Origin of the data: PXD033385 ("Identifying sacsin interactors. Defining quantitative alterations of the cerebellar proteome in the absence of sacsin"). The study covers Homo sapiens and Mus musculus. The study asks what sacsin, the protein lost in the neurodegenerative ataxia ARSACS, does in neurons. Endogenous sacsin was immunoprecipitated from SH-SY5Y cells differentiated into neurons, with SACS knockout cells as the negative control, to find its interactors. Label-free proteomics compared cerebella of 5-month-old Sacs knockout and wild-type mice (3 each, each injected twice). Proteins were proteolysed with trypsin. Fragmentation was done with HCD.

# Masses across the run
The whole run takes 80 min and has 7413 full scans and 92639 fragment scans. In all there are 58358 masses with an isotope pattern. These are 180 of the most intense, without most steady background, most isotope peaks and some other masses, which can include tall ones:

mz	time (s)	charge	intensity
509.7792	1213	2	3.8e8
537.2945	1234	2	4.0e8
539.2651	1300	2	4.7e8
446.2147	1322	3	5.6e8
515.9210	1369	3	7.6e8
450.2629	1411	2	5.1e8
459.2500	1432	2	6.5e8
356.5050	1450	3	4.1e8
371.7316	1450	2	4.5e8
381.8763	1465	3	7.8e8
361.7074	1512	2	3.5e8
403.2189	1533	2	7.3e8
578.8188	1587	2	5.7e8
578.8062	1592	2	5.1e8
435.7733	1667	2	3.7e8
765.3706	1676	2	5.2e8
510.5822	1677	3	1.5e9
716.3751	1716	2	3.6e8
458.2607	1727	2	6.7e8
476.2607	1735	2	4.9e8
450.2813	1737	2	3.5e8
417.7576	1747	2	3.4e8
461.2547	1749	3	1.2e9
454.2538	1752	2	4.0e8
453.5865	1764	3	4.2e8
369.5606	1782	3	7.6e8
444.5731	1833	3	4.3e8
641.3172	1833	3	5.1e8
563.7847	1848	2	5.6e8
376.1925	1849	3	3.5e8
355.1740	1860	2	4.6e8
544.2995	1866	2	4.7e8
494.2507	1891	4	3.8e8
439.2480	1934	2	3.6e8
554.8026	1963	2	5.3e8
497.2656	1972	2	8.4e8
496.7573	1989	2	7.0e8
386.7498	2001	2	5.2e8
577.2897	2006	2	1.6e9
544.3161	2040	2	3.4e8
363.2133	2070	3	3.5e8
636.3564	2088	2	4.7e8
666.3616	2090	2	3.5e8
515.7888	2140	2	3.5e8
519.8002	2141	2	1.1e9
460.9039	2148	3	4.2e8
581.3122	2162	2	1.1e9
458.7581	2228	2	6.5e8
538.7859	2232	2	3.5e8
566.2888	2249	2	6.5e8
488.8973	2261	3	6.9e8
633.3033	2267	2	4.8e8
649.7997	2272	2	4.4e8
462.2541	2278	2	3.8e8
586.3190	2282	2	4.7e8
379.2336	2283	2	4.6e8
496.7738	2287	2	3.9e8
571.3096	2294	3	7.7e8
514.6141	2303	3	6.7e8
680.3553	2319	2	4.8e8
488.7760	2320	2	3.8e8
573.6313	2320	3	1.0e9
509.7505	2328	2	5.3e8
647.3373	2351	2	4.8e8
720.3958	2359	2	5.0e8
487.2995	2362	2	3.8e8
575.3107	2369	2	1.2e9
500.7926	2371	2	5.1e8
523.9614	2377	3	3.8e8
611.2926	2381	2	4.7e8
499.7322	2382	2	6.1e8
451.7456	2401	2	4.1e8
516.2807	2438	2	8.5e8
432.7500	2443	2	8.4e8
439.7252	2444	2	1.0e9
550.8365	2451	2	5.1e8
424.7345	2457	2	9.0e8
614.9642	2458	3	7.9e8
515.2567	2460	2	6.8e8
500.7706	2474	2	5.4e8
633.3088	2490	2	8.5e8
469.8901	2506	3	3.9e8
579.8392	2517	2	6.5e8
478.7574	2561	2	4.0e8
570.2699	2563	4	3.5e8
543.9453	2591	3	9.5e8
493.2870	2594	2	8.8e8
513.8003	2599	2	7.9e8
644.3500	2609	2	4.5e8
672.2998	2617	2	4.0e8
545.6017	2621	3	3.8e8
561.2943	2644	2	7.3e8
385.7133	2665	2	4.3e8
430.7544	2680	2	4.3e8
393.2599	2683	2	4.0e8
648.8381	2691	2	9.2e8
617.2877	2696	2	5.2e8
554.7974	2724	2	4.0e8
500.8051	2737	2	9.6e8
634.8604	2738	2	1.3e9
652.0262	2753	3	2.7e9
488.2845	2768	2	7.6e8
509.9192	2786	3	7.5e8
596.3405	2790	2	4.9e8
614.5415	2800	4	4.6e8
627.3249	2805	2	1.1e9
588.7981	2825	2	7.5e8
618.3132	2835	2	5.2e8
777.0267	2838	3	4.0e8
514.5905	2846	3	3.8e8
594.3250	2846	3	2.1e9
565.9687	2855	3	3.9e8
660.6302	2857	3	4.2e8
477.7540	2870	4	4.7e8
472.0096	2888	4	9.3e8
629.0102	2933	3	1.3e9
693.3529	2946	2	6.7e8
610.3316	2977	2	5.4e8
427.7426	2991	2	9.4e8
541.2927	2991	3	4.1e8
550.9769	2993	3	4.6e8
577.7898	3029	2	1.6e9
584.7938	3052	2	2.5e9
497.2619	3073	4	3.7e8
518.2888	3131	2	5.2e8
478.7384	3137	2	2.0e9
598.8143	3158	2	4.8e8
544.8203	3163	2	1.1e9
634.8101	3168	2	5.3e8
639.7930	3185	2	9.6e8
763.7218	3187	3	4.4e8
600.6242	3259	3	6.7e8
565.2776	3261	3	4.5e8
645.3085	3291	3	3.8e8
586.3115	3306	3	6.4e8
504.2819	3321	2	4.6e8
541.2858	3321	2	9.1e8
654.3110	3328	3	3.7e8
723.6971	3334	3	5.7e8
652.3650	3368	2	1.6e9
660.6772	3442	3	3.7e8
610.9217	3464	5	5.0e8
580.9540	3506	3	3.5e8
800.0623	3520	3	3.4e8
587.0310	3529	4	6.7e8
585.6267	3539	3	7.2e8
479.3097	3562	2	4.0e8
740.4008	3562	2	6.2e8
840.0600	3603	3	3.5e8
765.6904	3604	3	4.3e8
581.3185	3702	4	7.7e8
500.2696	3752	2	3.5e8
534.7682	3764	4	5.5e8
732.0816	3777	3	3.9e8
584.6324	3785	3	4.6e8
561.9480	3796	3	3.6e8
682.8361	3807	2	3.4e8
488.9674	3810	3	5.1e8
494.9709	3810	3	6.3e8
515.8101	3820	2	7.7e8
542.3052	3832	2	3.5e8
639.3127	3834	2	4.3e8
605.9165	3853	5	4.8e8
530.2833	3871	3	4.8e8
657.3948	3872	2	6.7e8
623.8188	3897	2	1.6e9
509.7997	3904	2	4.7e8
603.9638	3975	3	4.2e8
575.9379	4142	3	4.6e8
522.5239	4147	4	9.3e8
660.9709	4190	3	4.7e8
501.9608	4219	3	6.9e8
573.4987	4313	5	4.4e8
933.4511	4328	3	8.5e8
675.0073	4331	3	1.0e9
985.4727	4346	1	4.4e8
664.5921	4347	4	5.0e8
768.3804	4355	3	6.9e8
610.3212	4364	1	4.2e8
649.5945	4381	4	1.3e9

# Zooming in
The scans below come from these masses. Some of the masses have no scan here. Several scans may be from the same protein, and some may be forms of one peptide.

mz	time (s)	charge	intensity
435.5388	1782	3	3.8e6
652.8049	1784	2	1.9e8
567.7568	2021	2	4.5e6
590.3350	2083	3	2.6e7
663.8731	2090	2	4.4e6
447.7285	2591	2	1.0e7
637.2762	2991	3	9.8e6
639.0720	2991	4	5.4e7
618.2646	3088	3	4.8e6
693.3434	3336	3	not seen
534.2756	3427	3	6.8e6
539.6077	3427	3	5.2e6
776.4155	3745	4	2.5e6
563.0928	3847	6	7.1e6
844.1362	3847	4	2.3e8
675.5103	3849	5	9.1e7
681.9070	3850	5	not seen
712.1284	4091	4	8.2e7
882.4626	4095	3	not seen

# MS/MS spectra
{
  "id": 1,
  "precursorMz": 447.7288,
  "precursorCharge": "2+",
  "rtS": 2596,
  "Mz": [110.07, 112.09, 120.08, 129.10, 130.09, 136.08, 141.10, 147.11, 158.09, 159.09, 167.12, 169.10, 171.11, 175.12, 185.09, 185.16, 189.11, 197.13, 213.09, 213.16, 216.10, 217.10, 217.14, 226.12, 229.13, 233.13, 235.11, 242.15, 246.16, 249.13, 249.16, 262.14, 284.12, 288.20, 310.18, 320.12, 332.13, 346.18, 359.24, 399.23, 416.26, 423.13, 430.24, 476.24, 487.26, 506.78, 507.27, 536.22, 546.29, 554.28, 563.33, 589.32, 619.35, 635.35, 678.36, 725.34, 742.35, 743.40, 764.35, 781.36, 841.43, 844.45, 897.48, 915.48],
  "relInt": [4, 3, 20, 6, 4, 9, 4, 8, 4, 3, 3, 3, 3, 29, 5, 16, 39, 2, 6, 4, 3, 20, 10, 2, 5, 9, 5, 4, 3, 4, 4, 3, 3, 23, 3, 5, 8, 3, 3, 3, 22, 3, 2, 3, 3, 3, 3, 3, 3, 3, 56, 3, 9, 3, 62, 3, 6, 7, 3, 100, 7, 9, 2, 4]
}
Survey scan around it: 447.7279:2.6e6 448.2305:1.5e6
Suggested sequence: M(ox)PSFGLAR
Match probability: 98%
Source protein: Periaxin (PRX, Q9BXM0, Homo sapiens)
Fragment ions: [(112.09, "immonium R-NH3"), (120.08, "immonium F"), (158.09, "y1-NH3"), (175.12, "y1"), (217.10, "a2"), (229.13, "y2-NH3"), (242.15, "int GLA"), (246.16, "y2"), (332.13, "b3"), (359.24, "y3"), (399.23, "y4-NH3"), (416.26, "y4"), (536.22, "b5"), (563.33, "y5")]

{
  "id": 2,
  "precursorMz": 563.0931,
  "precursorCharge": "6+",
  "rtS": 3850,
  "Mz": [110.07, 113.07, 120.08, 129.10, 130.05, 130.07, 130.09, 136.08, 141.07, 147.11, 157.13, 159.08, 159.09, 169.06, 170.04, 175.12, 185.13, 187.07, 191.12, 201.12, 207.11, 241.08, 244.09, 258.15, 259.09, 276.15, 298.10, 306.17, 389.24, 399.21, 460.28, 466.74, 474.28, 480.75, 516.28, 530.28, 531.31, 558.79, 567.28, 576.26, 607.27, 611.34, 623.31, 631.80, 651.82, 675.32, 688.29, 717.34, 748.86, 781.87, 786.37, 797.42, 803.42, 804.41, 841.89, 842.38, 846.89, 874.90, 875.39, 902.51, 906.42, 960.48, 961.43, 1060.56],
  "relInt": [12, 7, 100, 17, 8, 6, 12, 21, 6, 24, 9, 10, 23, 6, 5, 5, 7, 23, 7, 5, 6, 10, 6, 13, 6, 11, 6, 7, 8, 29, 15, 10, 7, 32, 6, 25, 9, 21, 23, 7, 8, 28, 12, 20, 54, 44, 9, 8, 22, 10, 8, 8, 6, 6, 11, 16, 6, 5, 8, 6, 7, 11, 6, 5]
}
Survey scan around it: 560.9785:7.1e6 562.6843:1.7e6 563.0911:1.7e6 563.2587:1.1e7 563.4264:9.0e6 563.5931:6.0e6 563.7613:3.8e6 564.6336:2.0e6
Suggested sequence: RAFVHWYVGEGMEEGEFSEAREDMAALEK
Match probability: 99%
Source protein: Tubulin alpha-1B chain (Tuba1b, P05213) (or a close relative)
Fragment ions: [(110.07, "immonium H"), (120.08, "immonium F"), (129.10, "y1-H2O"), (130.09, "y1-NH3"), (136.08, "immonium Y"), (147.11, "y1"), (157.13, "int AL-CO"), (159.08, "int GE-CO"), (159.09, "immonium W"), (169.06, "int GE-H2O"), (185.13, "int AL"), (187.07, "int GE"), (241.08, "int EE-H2O"), (244.09, "int GEG"), (258.15, "y2-H2O"), (259.09, "int EE"), (276.15, "y2"), (306.17, "b5^2"), (389.24, "y3"), (399.21, "b6^2"), (460.28, "y4"), (474.28, "b4"), (480.75, "b7^2"), (530.28, "b8^2"), (531.31, "y5"), (558.79, "b9^2"), (567.28, "y10^2"), (611.34, "b5"), (623.31, "b10^2"), (631.80, "y11^2"), (651.82, "b11^2"), (675.32, "y12^2"), (717.34, "b12^2"), (748.86, "y13^2"), (781.87, "b13^2"), (797.42, "b6"), (841.89, "y15^2"), (874.90, "b15^2"), (906.42, "y8"), (960.48, "b7")]

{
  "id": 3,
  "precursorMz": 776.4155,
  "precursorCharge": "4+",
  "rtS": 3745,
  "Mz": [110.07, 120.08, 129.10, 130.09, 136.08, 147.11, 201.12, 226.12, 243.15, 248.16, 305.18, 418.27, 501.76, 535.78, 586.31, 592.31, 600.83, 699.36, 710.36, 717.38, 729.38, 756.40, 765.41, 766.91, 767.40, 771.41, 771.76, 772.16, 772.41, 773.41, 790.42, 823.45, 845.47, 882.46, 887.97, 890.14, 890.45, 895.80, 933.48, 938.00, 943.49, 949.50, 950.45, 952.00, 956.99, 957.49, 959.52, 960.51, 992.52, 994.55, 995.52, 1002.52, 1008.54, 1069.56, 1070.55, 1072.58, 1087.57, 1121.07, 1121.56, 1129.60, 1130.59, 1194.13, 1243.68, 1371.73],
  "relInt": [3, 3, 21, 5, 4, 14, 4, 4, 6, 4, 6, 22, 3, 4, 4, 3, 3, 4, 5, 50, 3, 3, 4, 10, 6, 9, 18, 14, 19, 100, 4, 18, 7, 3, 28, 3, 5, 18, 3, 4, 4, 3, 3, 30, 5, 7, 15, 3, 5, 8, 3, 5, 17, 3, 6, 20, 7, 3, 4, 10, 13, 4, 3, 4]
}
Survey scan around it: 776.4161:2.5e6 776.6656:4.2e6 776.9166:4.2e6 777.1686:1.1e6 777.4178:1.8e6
Suggested sequence: TRSLLSDPTYRELIEQLQNKPSDLGTK
Match probability: 99%
Source protein: Stress-induced-phosphoprotein 1 (Stip1, Q60864)
Fragment ions: [(129.10, "y1-H2O"), (130.09, "y1-NH3"), (136.08, "immonium Y"), (147.11, "y1"), (201.12, "y4-NH3^2"), (243.15, "int NK"), (248.16, "y2"), (305.18, "y3"), (418.27, "y4"), (535.78, "y10-NH3^2"), (592.31, "b15^3"), (600.83, "y11^2"), (699.36, "y7-H2O"), (710.36, "b12^2"), (717.38, "y7"), (729.38, "y13^2"), (766.91, "b13^2"), (772.16, "precursor-NH3^4"), (772.41, "precursor-NH3^4 isotope"), (773.41, "b7"), (823.45, "b14^2"), (845.47, "y8"), (882.46, "y23^3"), (887.97, "b15^2"), (895.80, "b23^3"), (943.49, "b16-NH3^2"), (952.00, "b16^2"), (959.52, "y9"), (1008.54, "b17^2"), (1069.56, "y10-H2O"), (1070.55, "y10-NH3"), (1072.58, "b18^2"), (1087.57, "y10"), (1121.07, "b19-NH3^2"), (1129.60, "b19^2")]

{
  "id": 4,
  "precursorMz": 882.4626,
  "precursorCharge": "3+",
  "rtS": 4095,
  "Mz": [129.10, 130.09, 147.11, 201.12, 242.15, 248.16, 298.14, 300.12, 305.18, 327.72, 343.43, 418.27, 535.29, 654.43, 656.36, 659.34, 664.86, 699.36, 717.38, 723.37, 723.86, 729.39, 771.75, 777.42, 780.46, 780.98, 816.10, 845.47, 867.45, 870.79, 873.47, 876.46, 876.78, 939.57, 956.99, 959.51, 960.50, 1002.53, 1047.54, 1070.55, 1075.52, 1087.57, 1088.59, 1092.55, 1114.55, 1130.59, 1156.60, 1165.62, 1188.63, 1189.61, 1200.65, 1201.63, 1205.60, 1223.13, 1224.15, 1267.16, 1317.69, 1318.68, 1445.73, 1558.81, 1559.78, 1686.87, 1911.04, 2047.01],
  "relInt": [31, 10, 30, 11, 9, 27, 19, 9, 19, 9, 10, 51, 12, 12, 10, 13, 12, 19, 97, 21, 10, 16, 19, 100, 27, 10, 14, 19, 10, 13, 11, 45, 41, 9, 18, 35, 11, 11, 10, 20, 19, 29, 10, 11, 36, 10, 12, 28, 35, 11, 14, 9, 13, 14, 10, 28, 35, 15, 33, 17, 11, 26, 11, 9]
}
Compared with scan 3, the neutral mass is about 457.27 Da lighter. Recurring here: that scan's y2, y3, y4, y7, y8, y9, y10 and y13^2. Moved by the same mass, divided by the ion's charge: scan 3's b15^2 to 659.34 (b11^2 here), b16^2 to 723.37 (b12^2 here).
Suggested sequence: LSDPTYRELIEQLQNKPSDLGTK
Match probability: 99%
Source protein: Stress-induced-phosphoprotein 1 (Stip1, Q60864)
Fragment ions: [(129.10, "y1-H2O"), (130.09, "y1-NH3"), (147.11, "y1"), (201.12, "b2"), (242.15, "int QL"), (248.16, "y2"), (298.14, "b3-H2O"), (300.12, "int SDP"), (305.18, "y3"), (418.27, "y4"), (535.29, "y10-H2O^2"), (656.36, "y12-NH3^2"), (659.34, "b11^2"), (664.86, "y12^2"), (699.36, "y7-H2O"), (717.38, "y7"), (723.37, "b12^2"), (729.39, "y13^2"), (777.42, "y14-NH3^2"), (845.47, "y8"), (876.46, "precursor-H2O^3"), (876.78, "precursor-NH3^3"), (959.51, "y9"), (1070.55, "y10-NH3"), (1075.52, "b9"), (1087.57, "y10"), (1114.55, "b19^2"), (1156.60, "y20-H2O^2"), (1165.62, "y20^2"), (1188.63, "b10"), (1200.65, "y11"), (1223.13, "y21^2"), (1317.69, "b11"), (1445.73, "b12"), (1558.81, "b13"), (1686.87, "b14")]

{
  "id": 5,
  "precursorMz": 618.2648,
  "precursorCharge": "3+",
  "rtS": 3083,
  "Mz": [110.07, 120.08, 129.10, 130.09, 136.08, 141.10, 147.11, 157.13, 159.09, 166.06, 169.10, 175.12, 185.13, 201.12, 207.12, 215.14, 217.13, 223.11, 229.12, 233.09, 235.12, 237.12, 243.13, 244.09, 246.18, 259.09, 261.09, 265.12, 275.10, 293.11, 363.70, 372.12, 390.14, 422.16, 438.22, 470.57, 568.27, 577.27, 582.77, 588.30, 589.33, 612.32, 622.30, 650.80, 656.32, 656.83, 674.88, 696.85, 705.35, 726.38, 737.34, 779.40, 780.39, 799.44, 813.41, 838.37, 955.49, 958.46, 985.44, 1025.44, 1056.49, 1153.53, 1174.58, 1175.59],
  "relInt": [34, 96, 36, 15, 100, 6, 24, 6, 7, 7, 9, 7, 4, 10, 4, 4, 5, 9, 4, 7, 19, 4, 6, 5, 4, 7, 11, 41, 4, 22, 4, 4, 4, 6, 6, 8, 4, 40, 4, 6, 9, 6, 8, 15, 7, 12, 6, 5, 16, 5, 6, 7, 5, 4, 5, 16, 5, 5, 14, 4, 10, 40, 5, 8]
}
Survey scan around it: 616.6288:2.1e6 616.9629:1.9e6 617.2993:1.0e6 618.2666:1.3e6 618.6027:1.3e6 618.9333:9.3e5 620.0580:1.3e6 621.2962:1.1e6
Suggested sequence: YEEMFPAFTDSRECK
Match probability: 99%
Source protein: Beta-soluble NSF attachment protein (Napb, P28663)
Fragment ions: [(120.08, "immonium F"), (129.10, "y1-H2O"), (130.09, "y1-NH3"), (136.08, "immonium Y"), (141.10, "int PA-CO"), (147.11, "y1"), (169.10, "int PA"), (233.09, "y2-NH3"), (259.09, "int EE"), (261.09, "int EM"), (265.12, "a2"), (275.10, "b2-H2O"), (293.11, "b2"), (372.12, "int EEM-H2O"), (390.14, "int EEM"), (422.16, "b3"), (568.27, "y10-H2O^2"), (577.27, "y10^2"), (622.30, "y5"), (650.80, "y11^2"), (838.37, "y7"), (985.44, "y8"), (1056.49, "y9"), (1153.53, "y10")]

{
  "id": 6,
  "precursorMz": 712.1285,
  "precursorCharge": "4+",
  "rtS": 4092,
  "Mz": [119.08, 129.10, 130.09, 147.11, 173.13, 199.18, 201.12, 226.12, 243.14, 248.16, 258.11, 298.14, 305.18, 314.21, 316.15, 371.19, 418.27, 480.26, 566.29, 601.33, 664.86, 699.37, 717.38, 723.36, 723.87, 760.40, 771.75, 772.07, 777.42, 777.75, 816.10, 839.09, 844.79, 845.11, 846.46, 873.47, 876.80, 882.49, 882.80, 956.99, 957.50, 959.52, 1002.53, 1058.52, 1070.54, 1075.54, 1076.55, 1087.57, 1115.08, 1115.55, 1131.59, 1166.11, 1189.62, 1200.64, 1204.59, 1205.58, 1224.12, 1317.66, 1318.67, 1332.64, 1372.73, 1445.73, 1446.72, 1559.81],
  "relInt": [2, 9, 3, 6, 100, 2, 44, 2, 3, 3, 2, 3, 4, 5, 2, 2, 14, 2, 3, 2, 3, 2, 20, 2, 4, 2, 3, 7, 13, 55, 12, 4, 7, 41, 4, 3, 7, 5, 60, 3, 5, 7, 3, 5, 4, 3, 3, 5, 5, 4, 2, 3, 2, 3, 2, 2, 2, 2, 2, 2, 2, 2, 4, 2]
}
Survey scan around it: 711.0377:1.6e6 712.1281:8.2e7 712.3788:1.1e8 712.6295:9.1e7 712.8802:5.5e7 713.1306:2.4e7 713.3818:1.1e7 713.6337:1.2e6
Against scan 4, this peptide measures about 200.12 Da heavier. Recurring here: that scan's y1, y2, y3, y4, y7, y9, y10 and y12^2.
Suggested sequence: SLLSDPTYRELIEQLQNKPSDLGTK
Match probability: 99%
Source protein: Stress-induced-phosphoprotein 1 (Stip1, Q60864)
Fragment ions: [(129.10, "y1-H2O"), (130.09, "y1-NH3"), (147.11, "y1"), (173.13, "a2"), (201.12, "b2"), (243.14, "int NK"), (248.16, "y2"), (258.11, "int EQ"), (298.14, "int LSD-H2O"), (305.18, "y3"), (314.21, "b3"), (316.15, "int LSD"), (371.19, "int IEQ"), (418.27, "y4"), (480.26, "y9^2"), (664.86, "y12^2"), (699.37, "y7-H2O"), (717.38, "y7"), (760.40, "int PTYREL"), (959.52, "y9"), (1070.54, "y10-NH3"), (1087.57, "y10")]

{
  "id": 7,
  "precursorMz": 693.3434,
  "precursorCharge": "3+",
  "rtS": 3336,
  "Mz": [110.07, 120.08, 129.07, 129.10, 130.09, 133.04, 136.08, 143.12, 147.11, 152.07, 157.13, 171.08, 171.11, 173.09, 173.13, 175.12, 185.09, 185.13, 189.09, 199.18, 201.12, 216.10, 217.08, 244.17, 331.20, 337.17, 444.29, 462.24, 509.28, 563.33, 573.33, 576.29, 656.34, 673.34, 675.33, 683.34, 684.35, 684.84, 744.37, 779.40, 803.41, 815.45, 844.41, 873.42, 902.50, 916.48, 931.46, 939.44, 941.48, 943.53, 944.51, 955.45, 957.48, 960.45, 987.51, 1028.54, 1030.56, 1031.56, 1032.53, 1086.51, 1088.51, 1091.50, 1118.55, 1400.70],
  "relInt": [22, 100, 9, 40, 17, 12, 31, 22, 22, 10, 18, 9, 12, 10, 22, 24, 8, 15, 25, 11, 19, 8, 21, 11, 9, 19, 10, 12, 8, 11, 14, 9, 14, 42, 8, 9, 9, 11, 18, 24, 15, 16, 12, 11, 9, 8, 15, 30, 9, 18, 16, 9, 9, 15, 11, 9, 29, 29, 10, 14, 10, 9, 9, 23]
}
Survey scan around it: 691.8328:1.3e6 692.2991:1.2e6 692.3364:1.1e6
Suggested sequence: SEPNLHPVLMSEAPWNTR
Match probability: 99%
Source protein: Actin-like protein 6B (Actl6b, Q99MR0)
Fragment ions: [(110.07, "immonium H"), (175.12, "y1"), (189.09, "a2"), (217.08, "b2"), (337.17, "y5^2"), (462.24, "int PNLH"), (576.29, "y4"), (673.34, "y5"), (744.37, "y6"), (873.42, "y7"), (931.46, "y16^2"), (960.45, "y8"), (987.51, "b9"), (1091.50, "y9"), (1118.55, "b10"), (1400.70, "y12")]

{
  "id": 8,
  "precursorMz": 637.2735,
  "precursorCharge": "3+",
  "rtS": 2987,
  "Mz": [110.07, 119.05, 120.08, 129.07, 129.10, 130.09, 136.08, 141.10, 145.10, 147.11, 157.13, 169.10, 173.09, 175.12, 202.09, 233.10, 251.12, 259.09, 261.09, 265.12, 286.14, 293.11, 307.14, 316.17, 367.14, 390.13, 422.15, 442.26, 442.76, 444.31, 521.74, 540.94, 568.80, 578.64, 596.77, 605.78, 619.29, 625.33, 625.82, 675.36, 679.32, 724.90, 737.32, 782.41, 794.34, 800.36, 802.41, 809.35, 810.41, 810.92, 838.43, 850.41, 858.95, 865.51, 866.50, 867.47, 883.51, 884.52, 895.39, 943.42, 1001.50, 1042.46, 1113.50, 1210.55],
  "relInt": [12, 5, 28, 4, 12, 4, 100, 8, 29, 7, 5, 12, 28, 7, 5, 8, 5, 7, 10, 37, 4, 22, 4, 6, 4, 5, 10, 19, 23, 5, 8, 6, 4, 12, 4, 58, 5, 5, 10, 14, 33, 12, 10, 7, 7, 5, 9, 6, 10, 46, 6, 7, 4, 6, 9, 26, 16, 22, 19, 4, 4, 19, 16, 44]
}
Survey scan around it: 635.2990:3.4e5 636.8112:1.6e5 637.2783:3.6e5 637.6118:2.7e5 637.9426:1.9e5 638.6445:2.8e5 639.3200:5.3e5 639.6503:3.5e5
Relative to scan 5, the neutral mass is about 57.03 Da heavier. The peaks in common include scan 5's b2, b3 and y1. Moved by the same mass: that scan's y5 to 679.32, y7 to 895.39, y8 to 1042.46, y9 to 1113.50, y10 to 1210.55.
Suggested sequence: YEEMFPAFTDSREC(cam)K
Match probability: 99%
Source protein: Beta-soluble NSF attachment protein (Napb, P28663)
Fragment ions: [(120.08, "immonium F"), (129.10, "y1-H2O"), (130.09, "y1-NH3"), (136.08, "immonium Y"), (141.10, "int PA-CO"), (147.11, "y1"), (169.10, "int PA"), (233.10, "int EM-CO"), (259.09, "int EE"), (261.09, "int EM"), (265.12, "a2"), (293.11, "b2"), (307.14, "y2"), (316.17, "int FPA"), (390.13, "int EEM"), (422.15, "b3"), (521.74, "y8^2"), (596.77, "y10-H2O^2"), (605.78, "y10^2"), (679.32, "y5"), (794.34, "y6"), (800.36, "y13-H2O^2"), (809.35, "y13^2"), (895.39, "y7"), (1042.46, "y8"), (1113.50, "y9"), (1210.55, "y10")]

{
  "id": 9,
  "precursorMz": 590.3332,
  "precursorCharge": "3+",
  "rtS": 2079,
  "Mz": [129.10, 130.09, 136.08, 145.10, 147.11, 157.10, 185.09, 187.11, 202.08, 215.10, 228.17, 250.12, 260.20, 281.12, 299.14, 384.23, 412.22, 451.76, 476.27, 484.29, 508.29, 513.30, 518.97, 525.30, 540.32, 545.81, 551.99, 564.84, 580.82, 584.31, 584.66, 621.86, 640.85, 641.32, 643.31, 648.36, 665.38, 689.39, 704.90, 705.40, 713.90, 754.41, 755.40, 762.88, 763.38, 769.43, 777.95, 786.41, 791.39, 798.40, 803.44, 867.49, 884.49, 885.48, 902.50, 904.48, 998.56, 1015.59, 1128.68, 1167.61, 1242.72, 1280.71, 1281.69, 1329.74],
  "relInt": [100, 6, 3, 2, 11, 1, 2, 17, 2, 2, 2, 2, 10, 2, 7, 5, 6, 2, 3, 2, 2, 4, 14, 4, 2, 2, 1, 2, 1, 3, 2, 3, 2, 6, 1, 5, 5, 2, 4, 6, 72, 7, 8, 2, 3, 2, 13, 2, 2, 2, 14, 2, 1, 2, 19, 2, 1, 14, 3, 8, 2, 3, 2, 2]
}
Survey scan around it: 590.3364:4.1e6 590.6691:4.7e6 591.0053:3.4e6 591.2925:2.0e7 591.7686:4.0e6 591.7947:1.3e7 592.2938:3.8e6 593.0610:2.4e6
Suggested sequence: DVKPSNILVNSRGEIK
Match probability: 99%
Source protein: Dual specificity mitogen-activated protein kinase kinase 1 (Map2k1, P31938) (or a close relative)
Fragment ions: [(129.10, "y1-H2O"), (130.09, "y1-NH3"), (147.11, "y1"), (157.10, "int PS-CO"), (185.09, "int PS"), (187.11, "a2"), (202.08, "int SN"), (215.10, "b2"), (228.17, "int VK"), (260.20, "y2"), (281.12, "int PSN-H2O"), (299.14, "int PSN"), (412.22, "int PSNI"), (451.76, "y8^2"), (476.27, "y13^3"), (518.97, "y14^3"), (525.30, "int PSNIL"), (551.99, "y15^3"), (564.84, "y10^2"), (584.66, "precursor-NH3^3"), (621.86, "y11^2"), (641.32, "b6"), (665.38, "y12^2"), (689.39, "y6"), (704.90, "y13-H2O^2"), (705.40, "y13-NH3^2"), (713.90, "y13^2"), (754.41, "b7"), (755.40, "b14^2"), (777.95, "y14^2"), (786.41, "y7-NH3"), (803.44, "y7"), (867.49, "b8"), (884.49, "y8-H2O"), (885.48, "y8-NH3"), (902.50, "y8"), (998.56, "y9-NH3"), (1015.59, "y9"), (1128.68, "y10"), (1242.72, "y11"), (1329.74, "y12")]

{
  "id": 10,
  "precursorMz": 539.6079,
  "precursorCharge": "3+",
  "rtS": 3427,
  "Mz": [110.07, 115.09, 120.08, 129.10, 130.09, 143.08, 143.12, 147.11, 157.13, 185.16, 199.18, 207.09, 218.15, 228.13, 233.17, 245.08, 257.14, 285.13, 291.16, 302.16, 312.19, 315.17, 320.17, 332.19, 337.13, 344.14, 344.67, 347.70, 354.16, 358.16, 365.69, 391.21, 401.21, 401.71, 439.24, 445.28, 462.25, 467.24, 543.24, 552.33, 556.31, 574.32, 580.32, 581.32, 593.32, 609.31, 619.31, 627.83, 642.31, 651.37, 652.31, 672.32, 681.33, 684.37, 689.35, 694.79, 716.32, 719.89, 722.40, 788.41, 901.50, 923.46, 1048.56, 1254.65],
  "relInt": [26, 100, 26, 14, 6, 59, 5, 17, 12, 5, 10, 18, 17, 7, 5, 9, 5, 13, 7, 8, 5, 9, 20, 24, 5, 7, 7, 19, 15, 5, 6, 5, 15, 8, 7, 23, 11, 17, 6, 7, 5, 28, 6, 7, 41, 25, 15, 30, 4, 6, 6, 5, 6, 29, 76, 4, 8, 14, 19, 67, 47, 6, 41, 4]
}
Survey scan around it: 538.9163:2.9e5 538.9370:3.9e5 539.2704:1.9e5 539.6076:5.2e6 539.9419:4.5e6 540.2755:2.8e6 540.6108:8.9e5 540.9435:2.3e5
Suggested sequence: AALC(cam)H(ox)FIVDELNAK
Match probability: 70%
Source protein: Beta-soluble NSF attachment protein (Napb, P28663), if the peptide is right
Fragment ions: [(110.07, "immonium H"), (115.09, "a2"), (120.08, "immonium F"), (129.10, "y1-H2O"), (130.09, "y1-NH3"), (143.08, "b2"), (147.11, "y1"), (218.15, "y2"), (228.13, "int LN"), (245.08, "int DE"), (315.17, "y3-NH3"), (332.19, "y3"), (344.14, "int VDE"), (358.16, "int DEL"), (445.28, "y4"), (556.31, "y5-H2O"), (574.32, "y5"), (672.32, "y6-NH3"), (681.33, "y11^2"), (689.35, "y6"), (716.32, "b6"), (788.41, "y7"), (901.50, "y8"), (1048.56, "y9")]

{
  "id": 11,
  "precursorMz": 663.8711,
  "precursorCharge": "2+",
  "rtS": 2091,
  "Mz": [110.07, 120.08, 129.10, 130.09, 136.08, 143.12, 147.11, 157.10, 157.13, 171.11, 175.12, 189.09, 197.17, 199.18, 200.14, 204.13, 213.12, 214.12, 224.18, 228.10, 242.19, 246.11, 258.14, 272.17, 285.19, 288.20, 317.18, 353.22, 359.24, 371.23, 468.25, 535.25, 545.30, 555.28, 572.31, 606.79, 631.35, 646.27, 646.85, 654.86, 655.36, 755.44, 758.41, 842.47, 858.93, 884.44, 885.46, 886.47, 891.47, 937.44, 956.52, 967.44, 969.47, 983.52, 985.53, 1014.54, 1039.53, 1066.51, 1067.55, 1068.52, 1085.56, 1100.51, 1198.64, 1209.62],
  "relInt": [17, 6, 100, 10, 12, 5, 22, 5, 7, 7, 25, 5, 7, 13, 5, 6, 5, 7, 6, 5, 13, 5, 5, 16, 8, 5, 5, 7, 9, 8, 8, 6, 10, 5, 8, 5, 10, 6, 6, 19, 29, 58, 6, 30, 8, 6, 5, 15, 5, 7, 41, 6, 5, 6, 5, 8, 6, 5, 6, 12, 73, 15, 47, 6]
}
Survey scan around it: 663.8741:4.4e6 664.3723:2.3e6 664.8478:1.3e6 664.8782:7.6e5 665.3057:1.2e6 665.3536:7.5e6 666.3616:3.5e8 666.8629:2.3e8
Suggested sequence: KLENSPLGEALR
Match probability: 99%
Source protein: OCIA domain-containing protein 1 (Ociad1, Q9CRD0)
Fragment ions: [(143.12, "int LG-CO"), (171.11, "int LG"), (175.12, "y1"), (224.18, "b2-H2O"), (242.19, "b2"), (288.20, "y2"), (353.22, "b3-H2O"), (359.24, "y3"), (371.23, "b3"), (468.25, "b4-NH3"), (545.30, "y5"), (555.28, "b5-NH3"), (572.31, "b5"), (654.86, "precursor-H2O^2"), (655.36, "precursor-NH3^2"), (755.44, "y7"), (842.47, "y8"), (956.52, "y9"), (1039.53, "b10"), (1067.55, "y10-H2O"), (1068.52, "y10-NH3"), (1085.56, "y10"), (1198.64, "y11")]

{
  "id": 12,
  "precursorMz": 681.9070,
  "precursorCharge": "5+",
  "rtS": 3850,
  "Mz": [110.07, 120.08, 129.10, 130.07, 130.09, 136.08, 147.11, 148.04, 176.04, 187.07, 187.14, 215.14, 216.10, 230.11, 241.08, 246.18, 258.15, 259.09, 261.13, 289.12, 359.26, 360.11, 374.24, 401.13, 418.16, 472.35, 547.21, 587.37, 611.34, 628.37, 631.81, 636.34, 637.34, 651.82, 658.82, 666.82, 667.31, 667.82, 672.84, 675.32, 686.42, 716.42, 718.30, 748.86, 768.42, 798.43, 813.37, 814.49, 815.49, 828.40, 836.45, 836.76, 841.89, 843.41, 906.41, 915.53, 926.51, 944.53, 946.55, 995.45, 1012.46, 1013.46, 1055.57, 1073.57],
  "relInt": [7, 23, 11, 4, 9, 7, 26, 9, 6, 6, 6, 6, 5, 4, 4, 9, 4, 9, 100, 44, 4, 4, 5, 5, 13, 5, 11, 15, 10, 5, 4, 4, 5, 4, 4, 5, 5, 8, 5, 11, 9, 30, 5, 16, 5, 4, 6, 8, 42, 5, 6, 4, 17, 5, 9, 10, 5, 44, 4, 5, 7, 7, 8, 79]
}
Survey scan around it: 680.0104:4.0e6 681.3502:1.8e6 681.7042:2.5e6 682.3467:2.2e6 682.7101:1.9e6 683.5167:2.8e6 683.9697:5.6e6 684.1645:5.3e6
Suggested sequence: RAFVHW(diox)YVGEGMEEGEFSEAREDMAALEK
Match probability: 20%
Not ruled out: RAFVHWYVGEGM(diox)EEGEFSEAREDMAALEK, 15%
Source protein: Tubulin alpha-1B chain (Tuba1b, P05213) (or a close relative), if the peptide is right
Fragment ions (top candidate): [(110.07, "immonium H"), (120.08, "immonium F"), (129.10, "y1-H2O"), (130.09, "y1-NH3"), (136.08, "immonium Y"), (147.11, "y1"), (258.15, "y2-H2O"), (611.34, "b5"), (658.82, "b11-H2O^2"), (667.82, "b11^2"), (675.32, "y12^2"), (748.86, "y13^2"), (813.37, "y14^2"), (841.89, "y15^2")]

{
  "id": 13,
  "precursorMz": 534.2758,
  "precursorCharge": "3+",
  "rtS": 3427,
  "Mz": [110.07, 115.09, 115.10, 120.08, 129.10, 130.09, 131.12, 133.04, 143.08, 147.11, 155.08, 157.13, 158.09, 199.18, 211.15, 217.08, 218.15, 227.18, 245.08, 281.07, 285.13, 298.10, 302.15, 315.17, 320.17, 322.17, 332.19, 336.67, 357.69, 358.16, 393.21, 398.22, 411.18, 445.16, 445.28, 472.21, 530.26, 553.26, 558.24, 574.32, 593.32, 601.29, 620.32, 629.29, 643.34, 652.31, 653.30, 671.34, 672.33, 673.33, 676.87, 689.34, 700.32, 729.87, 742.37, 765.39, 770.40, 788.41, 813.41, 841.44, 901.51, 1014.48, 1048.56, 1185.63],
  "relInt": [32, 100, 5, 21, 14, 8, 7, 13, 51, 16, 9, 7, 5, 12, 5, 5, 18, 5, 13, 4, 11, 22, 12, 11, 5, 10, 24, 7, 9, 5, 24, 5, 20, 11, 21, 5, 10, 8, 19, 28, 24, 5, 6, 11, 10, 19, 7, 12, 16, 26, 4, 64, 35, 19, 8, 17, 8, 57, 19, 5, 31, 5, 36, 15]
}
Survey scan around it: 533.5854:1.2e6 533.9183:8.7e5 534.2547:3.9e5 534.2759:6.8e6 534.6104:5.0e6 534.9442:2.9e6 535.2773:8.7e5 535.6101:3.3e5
Suggested sequence: AALC(cam)HFIVDELNAK
Match probability: 99%
Source protein: Beta-soluble NSF attachment protein (Napb, P28663)
Fragment ions: [(110.07, "immonium H"), (115.09, "a2"), (120.08, "immonium F"), (129.10, "y1-H2O"), (130.09, "y1-NH3"), (133.04, "immonium C(cam)"), (143.08, "b2"), (147.11, "y1"), (217.08, "int DE-CO"), (218.15, "y2"), (245.08, "int DE"), (285.13, "int HF"), (298.10, "int C(cam)H"), (315.17, "y3-NH3"), (332.19, "y3"), (358.16, "int DEL"), (398.22, "int HFI"), (411.18, "int LC(cam)H"), (445.16, "int C(cam)HF"), (445.28, "y4"), (472.21, "int DELN"), (553.26, "b5"), (558.24, "int LC(cam)HF"), (574.32, "y5"), (593.32, "y10^2"), (671.34, "y6-H2O"), (672.33, "a6"), (673.33, "y11^2"), (689.34, "y6"), (700.32, "b6"), (729.87, "y12^2"), (765.39, "y13^2"), (770.40, "y7-H2O"), (788.41, "y7"), (813.41, "b7"), (901.51, "y8"), (1048.56, "y9"), (1185.63, "y10")]

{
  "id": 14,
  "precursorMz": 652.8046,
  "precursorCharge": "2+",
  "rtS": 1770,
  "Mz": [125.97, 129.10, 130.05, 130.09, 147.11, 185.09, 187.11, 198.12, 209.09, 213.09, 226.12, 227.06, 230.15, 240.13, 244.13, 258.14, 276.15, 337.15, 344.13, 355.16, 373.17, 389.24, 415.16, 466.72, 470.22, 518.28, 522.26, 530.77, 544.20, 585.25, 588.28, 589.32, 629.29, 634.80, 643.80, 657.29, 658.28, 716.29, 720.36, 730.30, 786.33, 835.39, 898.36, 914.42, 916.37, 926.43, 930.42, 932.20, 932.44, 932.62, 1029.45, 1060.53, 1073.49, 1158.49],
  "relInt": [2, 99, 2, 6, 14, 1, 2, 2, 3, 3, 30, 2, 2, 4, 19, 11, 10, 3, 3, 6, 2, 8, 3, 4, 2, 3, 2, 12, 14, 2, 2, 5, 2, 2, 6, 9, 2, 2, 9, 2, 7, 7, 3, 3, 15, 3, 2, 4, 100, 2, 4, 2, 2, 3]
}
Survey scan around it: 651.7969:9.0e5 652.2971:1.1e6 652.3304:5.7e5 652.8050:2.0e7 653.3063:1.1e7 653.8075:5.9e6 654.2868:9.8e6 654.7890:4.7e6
Suggested sequence: (ac)-SDKPDMAEIEK
Match probability: 99%
Source protein: Thymosin beta-4 (Tmsb4x, P20065)
Fragment ions: [(129.10, "y1-H2O"), (130.05, "b1"), (130.09, "y1-NH3"), (147.11, "y1"), (185.09, "int PD-CO"), (213.09, "int PD"), (227.06, "b2-H2O"), (244.13, "int DK"), (258.14, "y2-H2O"), (276.15, "y2"), (344.13, "int PDM"), (355.16, "b3-H2O"), (373.17, "b3"), (389.24, "y3"), (415.16, "int PDMA"), (466.72, "y8^2"), (470.22, "b4"), (518.28, "y4"), (522.26, "y9-NH3^2"), (530.77, "y9^2"), (544.20, "int PDMAE"), (585.25, "b5"), (588.28, "y10^2"), (589.32, "y5"), (643.80, "precursor-H2O^2"), (657.29, "int PDMAEI"), (716.29, "b6"), (720.36, "y6"), (835.39, "y7"), (898.36, "b8-H2O"), (914.42, "y8-H2O"), (916.37, "b8"), (932.44, "y8"), (1029.45, "b9"), (1060.53, "y9"), (1158.49, "b10")]

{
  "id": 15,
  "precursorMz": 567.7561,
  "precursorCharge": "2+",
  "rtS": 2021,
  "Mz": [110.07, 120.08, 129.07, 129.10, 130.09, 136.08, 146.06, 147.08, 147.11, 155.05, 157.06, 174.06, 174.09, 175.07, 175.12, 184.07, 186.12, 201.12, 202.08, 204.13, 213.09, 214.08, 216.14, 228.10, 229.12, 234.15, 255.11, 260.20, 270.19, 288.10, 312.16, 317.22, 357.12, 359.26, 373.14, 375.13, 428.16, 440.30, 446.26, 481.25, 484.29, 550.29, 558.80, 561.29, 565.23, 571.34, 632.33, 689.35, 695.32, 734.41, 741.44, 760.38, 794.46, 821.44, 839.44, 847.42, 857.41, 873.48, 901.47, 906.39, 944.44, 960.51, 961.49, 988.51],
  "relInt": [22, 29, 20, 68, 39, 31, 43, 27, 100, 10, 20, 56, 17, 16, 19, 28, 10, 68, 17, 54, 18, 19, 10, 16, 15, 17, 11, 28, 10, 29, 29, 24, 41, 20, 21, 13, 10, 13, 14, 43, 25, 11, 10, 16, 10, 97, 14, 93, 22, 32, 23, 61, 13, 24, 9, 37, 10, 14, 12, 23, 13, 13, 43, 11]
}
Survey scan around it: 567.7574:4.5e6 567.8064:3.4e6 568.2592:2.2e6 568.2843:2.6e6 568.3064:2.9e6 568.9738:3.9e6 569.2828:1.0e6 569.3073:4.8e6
Suggested sequence: (ac)-MNSAGADEIGK
Match probability: 99%
Source protein: DAZ-associated protein 1 (Dazap1, Q9JII5)
Fragment ions: [(129.10, "y1-H2O"), (130.09, "y1-NH3"), (146.06, "a1"), (147.11, "y1"), (174.06, "b1"), (186.12, "y2-H2O"), (204.13, "y2"), (288.10, "b2"), (317.22, "y3"), (357.12, "b3-H2O"), (373.14, "int GADE"), (375.13, "b3"), (428.16, "b4-H2O"), (446.26, "y4"), (561.29, "y5"), (632.33, "y6"), (689.35, "y7"), (760.38, "y8"), (847.42, "y9"), (944.44, "y10-NH3")]

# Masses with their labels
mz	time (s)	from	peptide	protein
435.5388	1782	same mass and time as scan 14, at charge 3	(ac)-SDKPDMAEIEK	Tmsb4x
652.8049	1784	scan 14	(ac)-SDKPDMAEIEK	Tmsb4x
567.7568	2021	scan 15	(ac)-MNSAGADEIGK	Dazap1
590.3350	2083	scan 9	DVKPSNILVNSRGEIK	Map2k1 (or a close relative)
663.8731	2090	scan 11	KLENSPLGEALR	Ociad1
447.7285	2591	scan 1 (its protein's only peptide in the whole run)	M(ox)PSFGLAR	PRX (rests on one peptide)
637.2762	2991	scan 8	YEEMFPAFTDSREC(cam)K	Napb
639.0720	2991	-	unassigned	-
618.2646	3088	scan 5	YEEMFPAFTDSRECK	Napb
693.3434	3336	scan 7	SEPNLHPVLMSEAPWNTR	Actl6b
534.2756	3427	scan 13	AALC(cam)HFIVDELNAK	Napb
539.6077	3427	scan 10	AALC(cam)H(ox)FIVDELNAK (uncertain)	Napb, if the peptide is right
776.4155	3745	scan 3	TRSLLSDPTYRELIEQLQNKPSDLGTK	Stip1
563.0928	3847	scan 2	RAFVHWYVGEGMEEGEFSEAREDMAALEK	Tuba1b (or a close relative)
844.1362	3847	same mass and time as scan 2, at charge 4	RAFVHWYVGEGMEEGEFSEAREDMAALEK	Tuba1b (or a close relative)
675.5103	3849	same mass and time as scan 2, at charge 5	RAFVHWYVGEGMEEGEFSEAREDMAALEK	Tuba1b (or a close relative)
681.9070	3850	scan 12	RAFVHW(diox)YVGEGMEEGEFSEAREDMAALEK (only a guess)	Tuba1b (or a close relative), if the peptide is right
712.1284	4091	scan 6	SLLSDPTYRELIEQLQNKPSDLGTK	Stip1
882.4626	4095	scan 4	LSDPTYRELIEQLQNKPSDLGTK	Stip1

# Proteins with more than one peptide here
- Scans 3, 4 and 6: 3 peptides of Stress-induced-phosphoprotein 1 (Stip1, Q60864). These scans cover residues 143-169 of its 543 residues.
- Scans 5, 8 and 13: 2 peptides of Beta-soluble NSF attachment protein (Napb, P28663). These scans cover residues 209-222 and 228-242 of its 298 residues. Scan 10 may belong here too.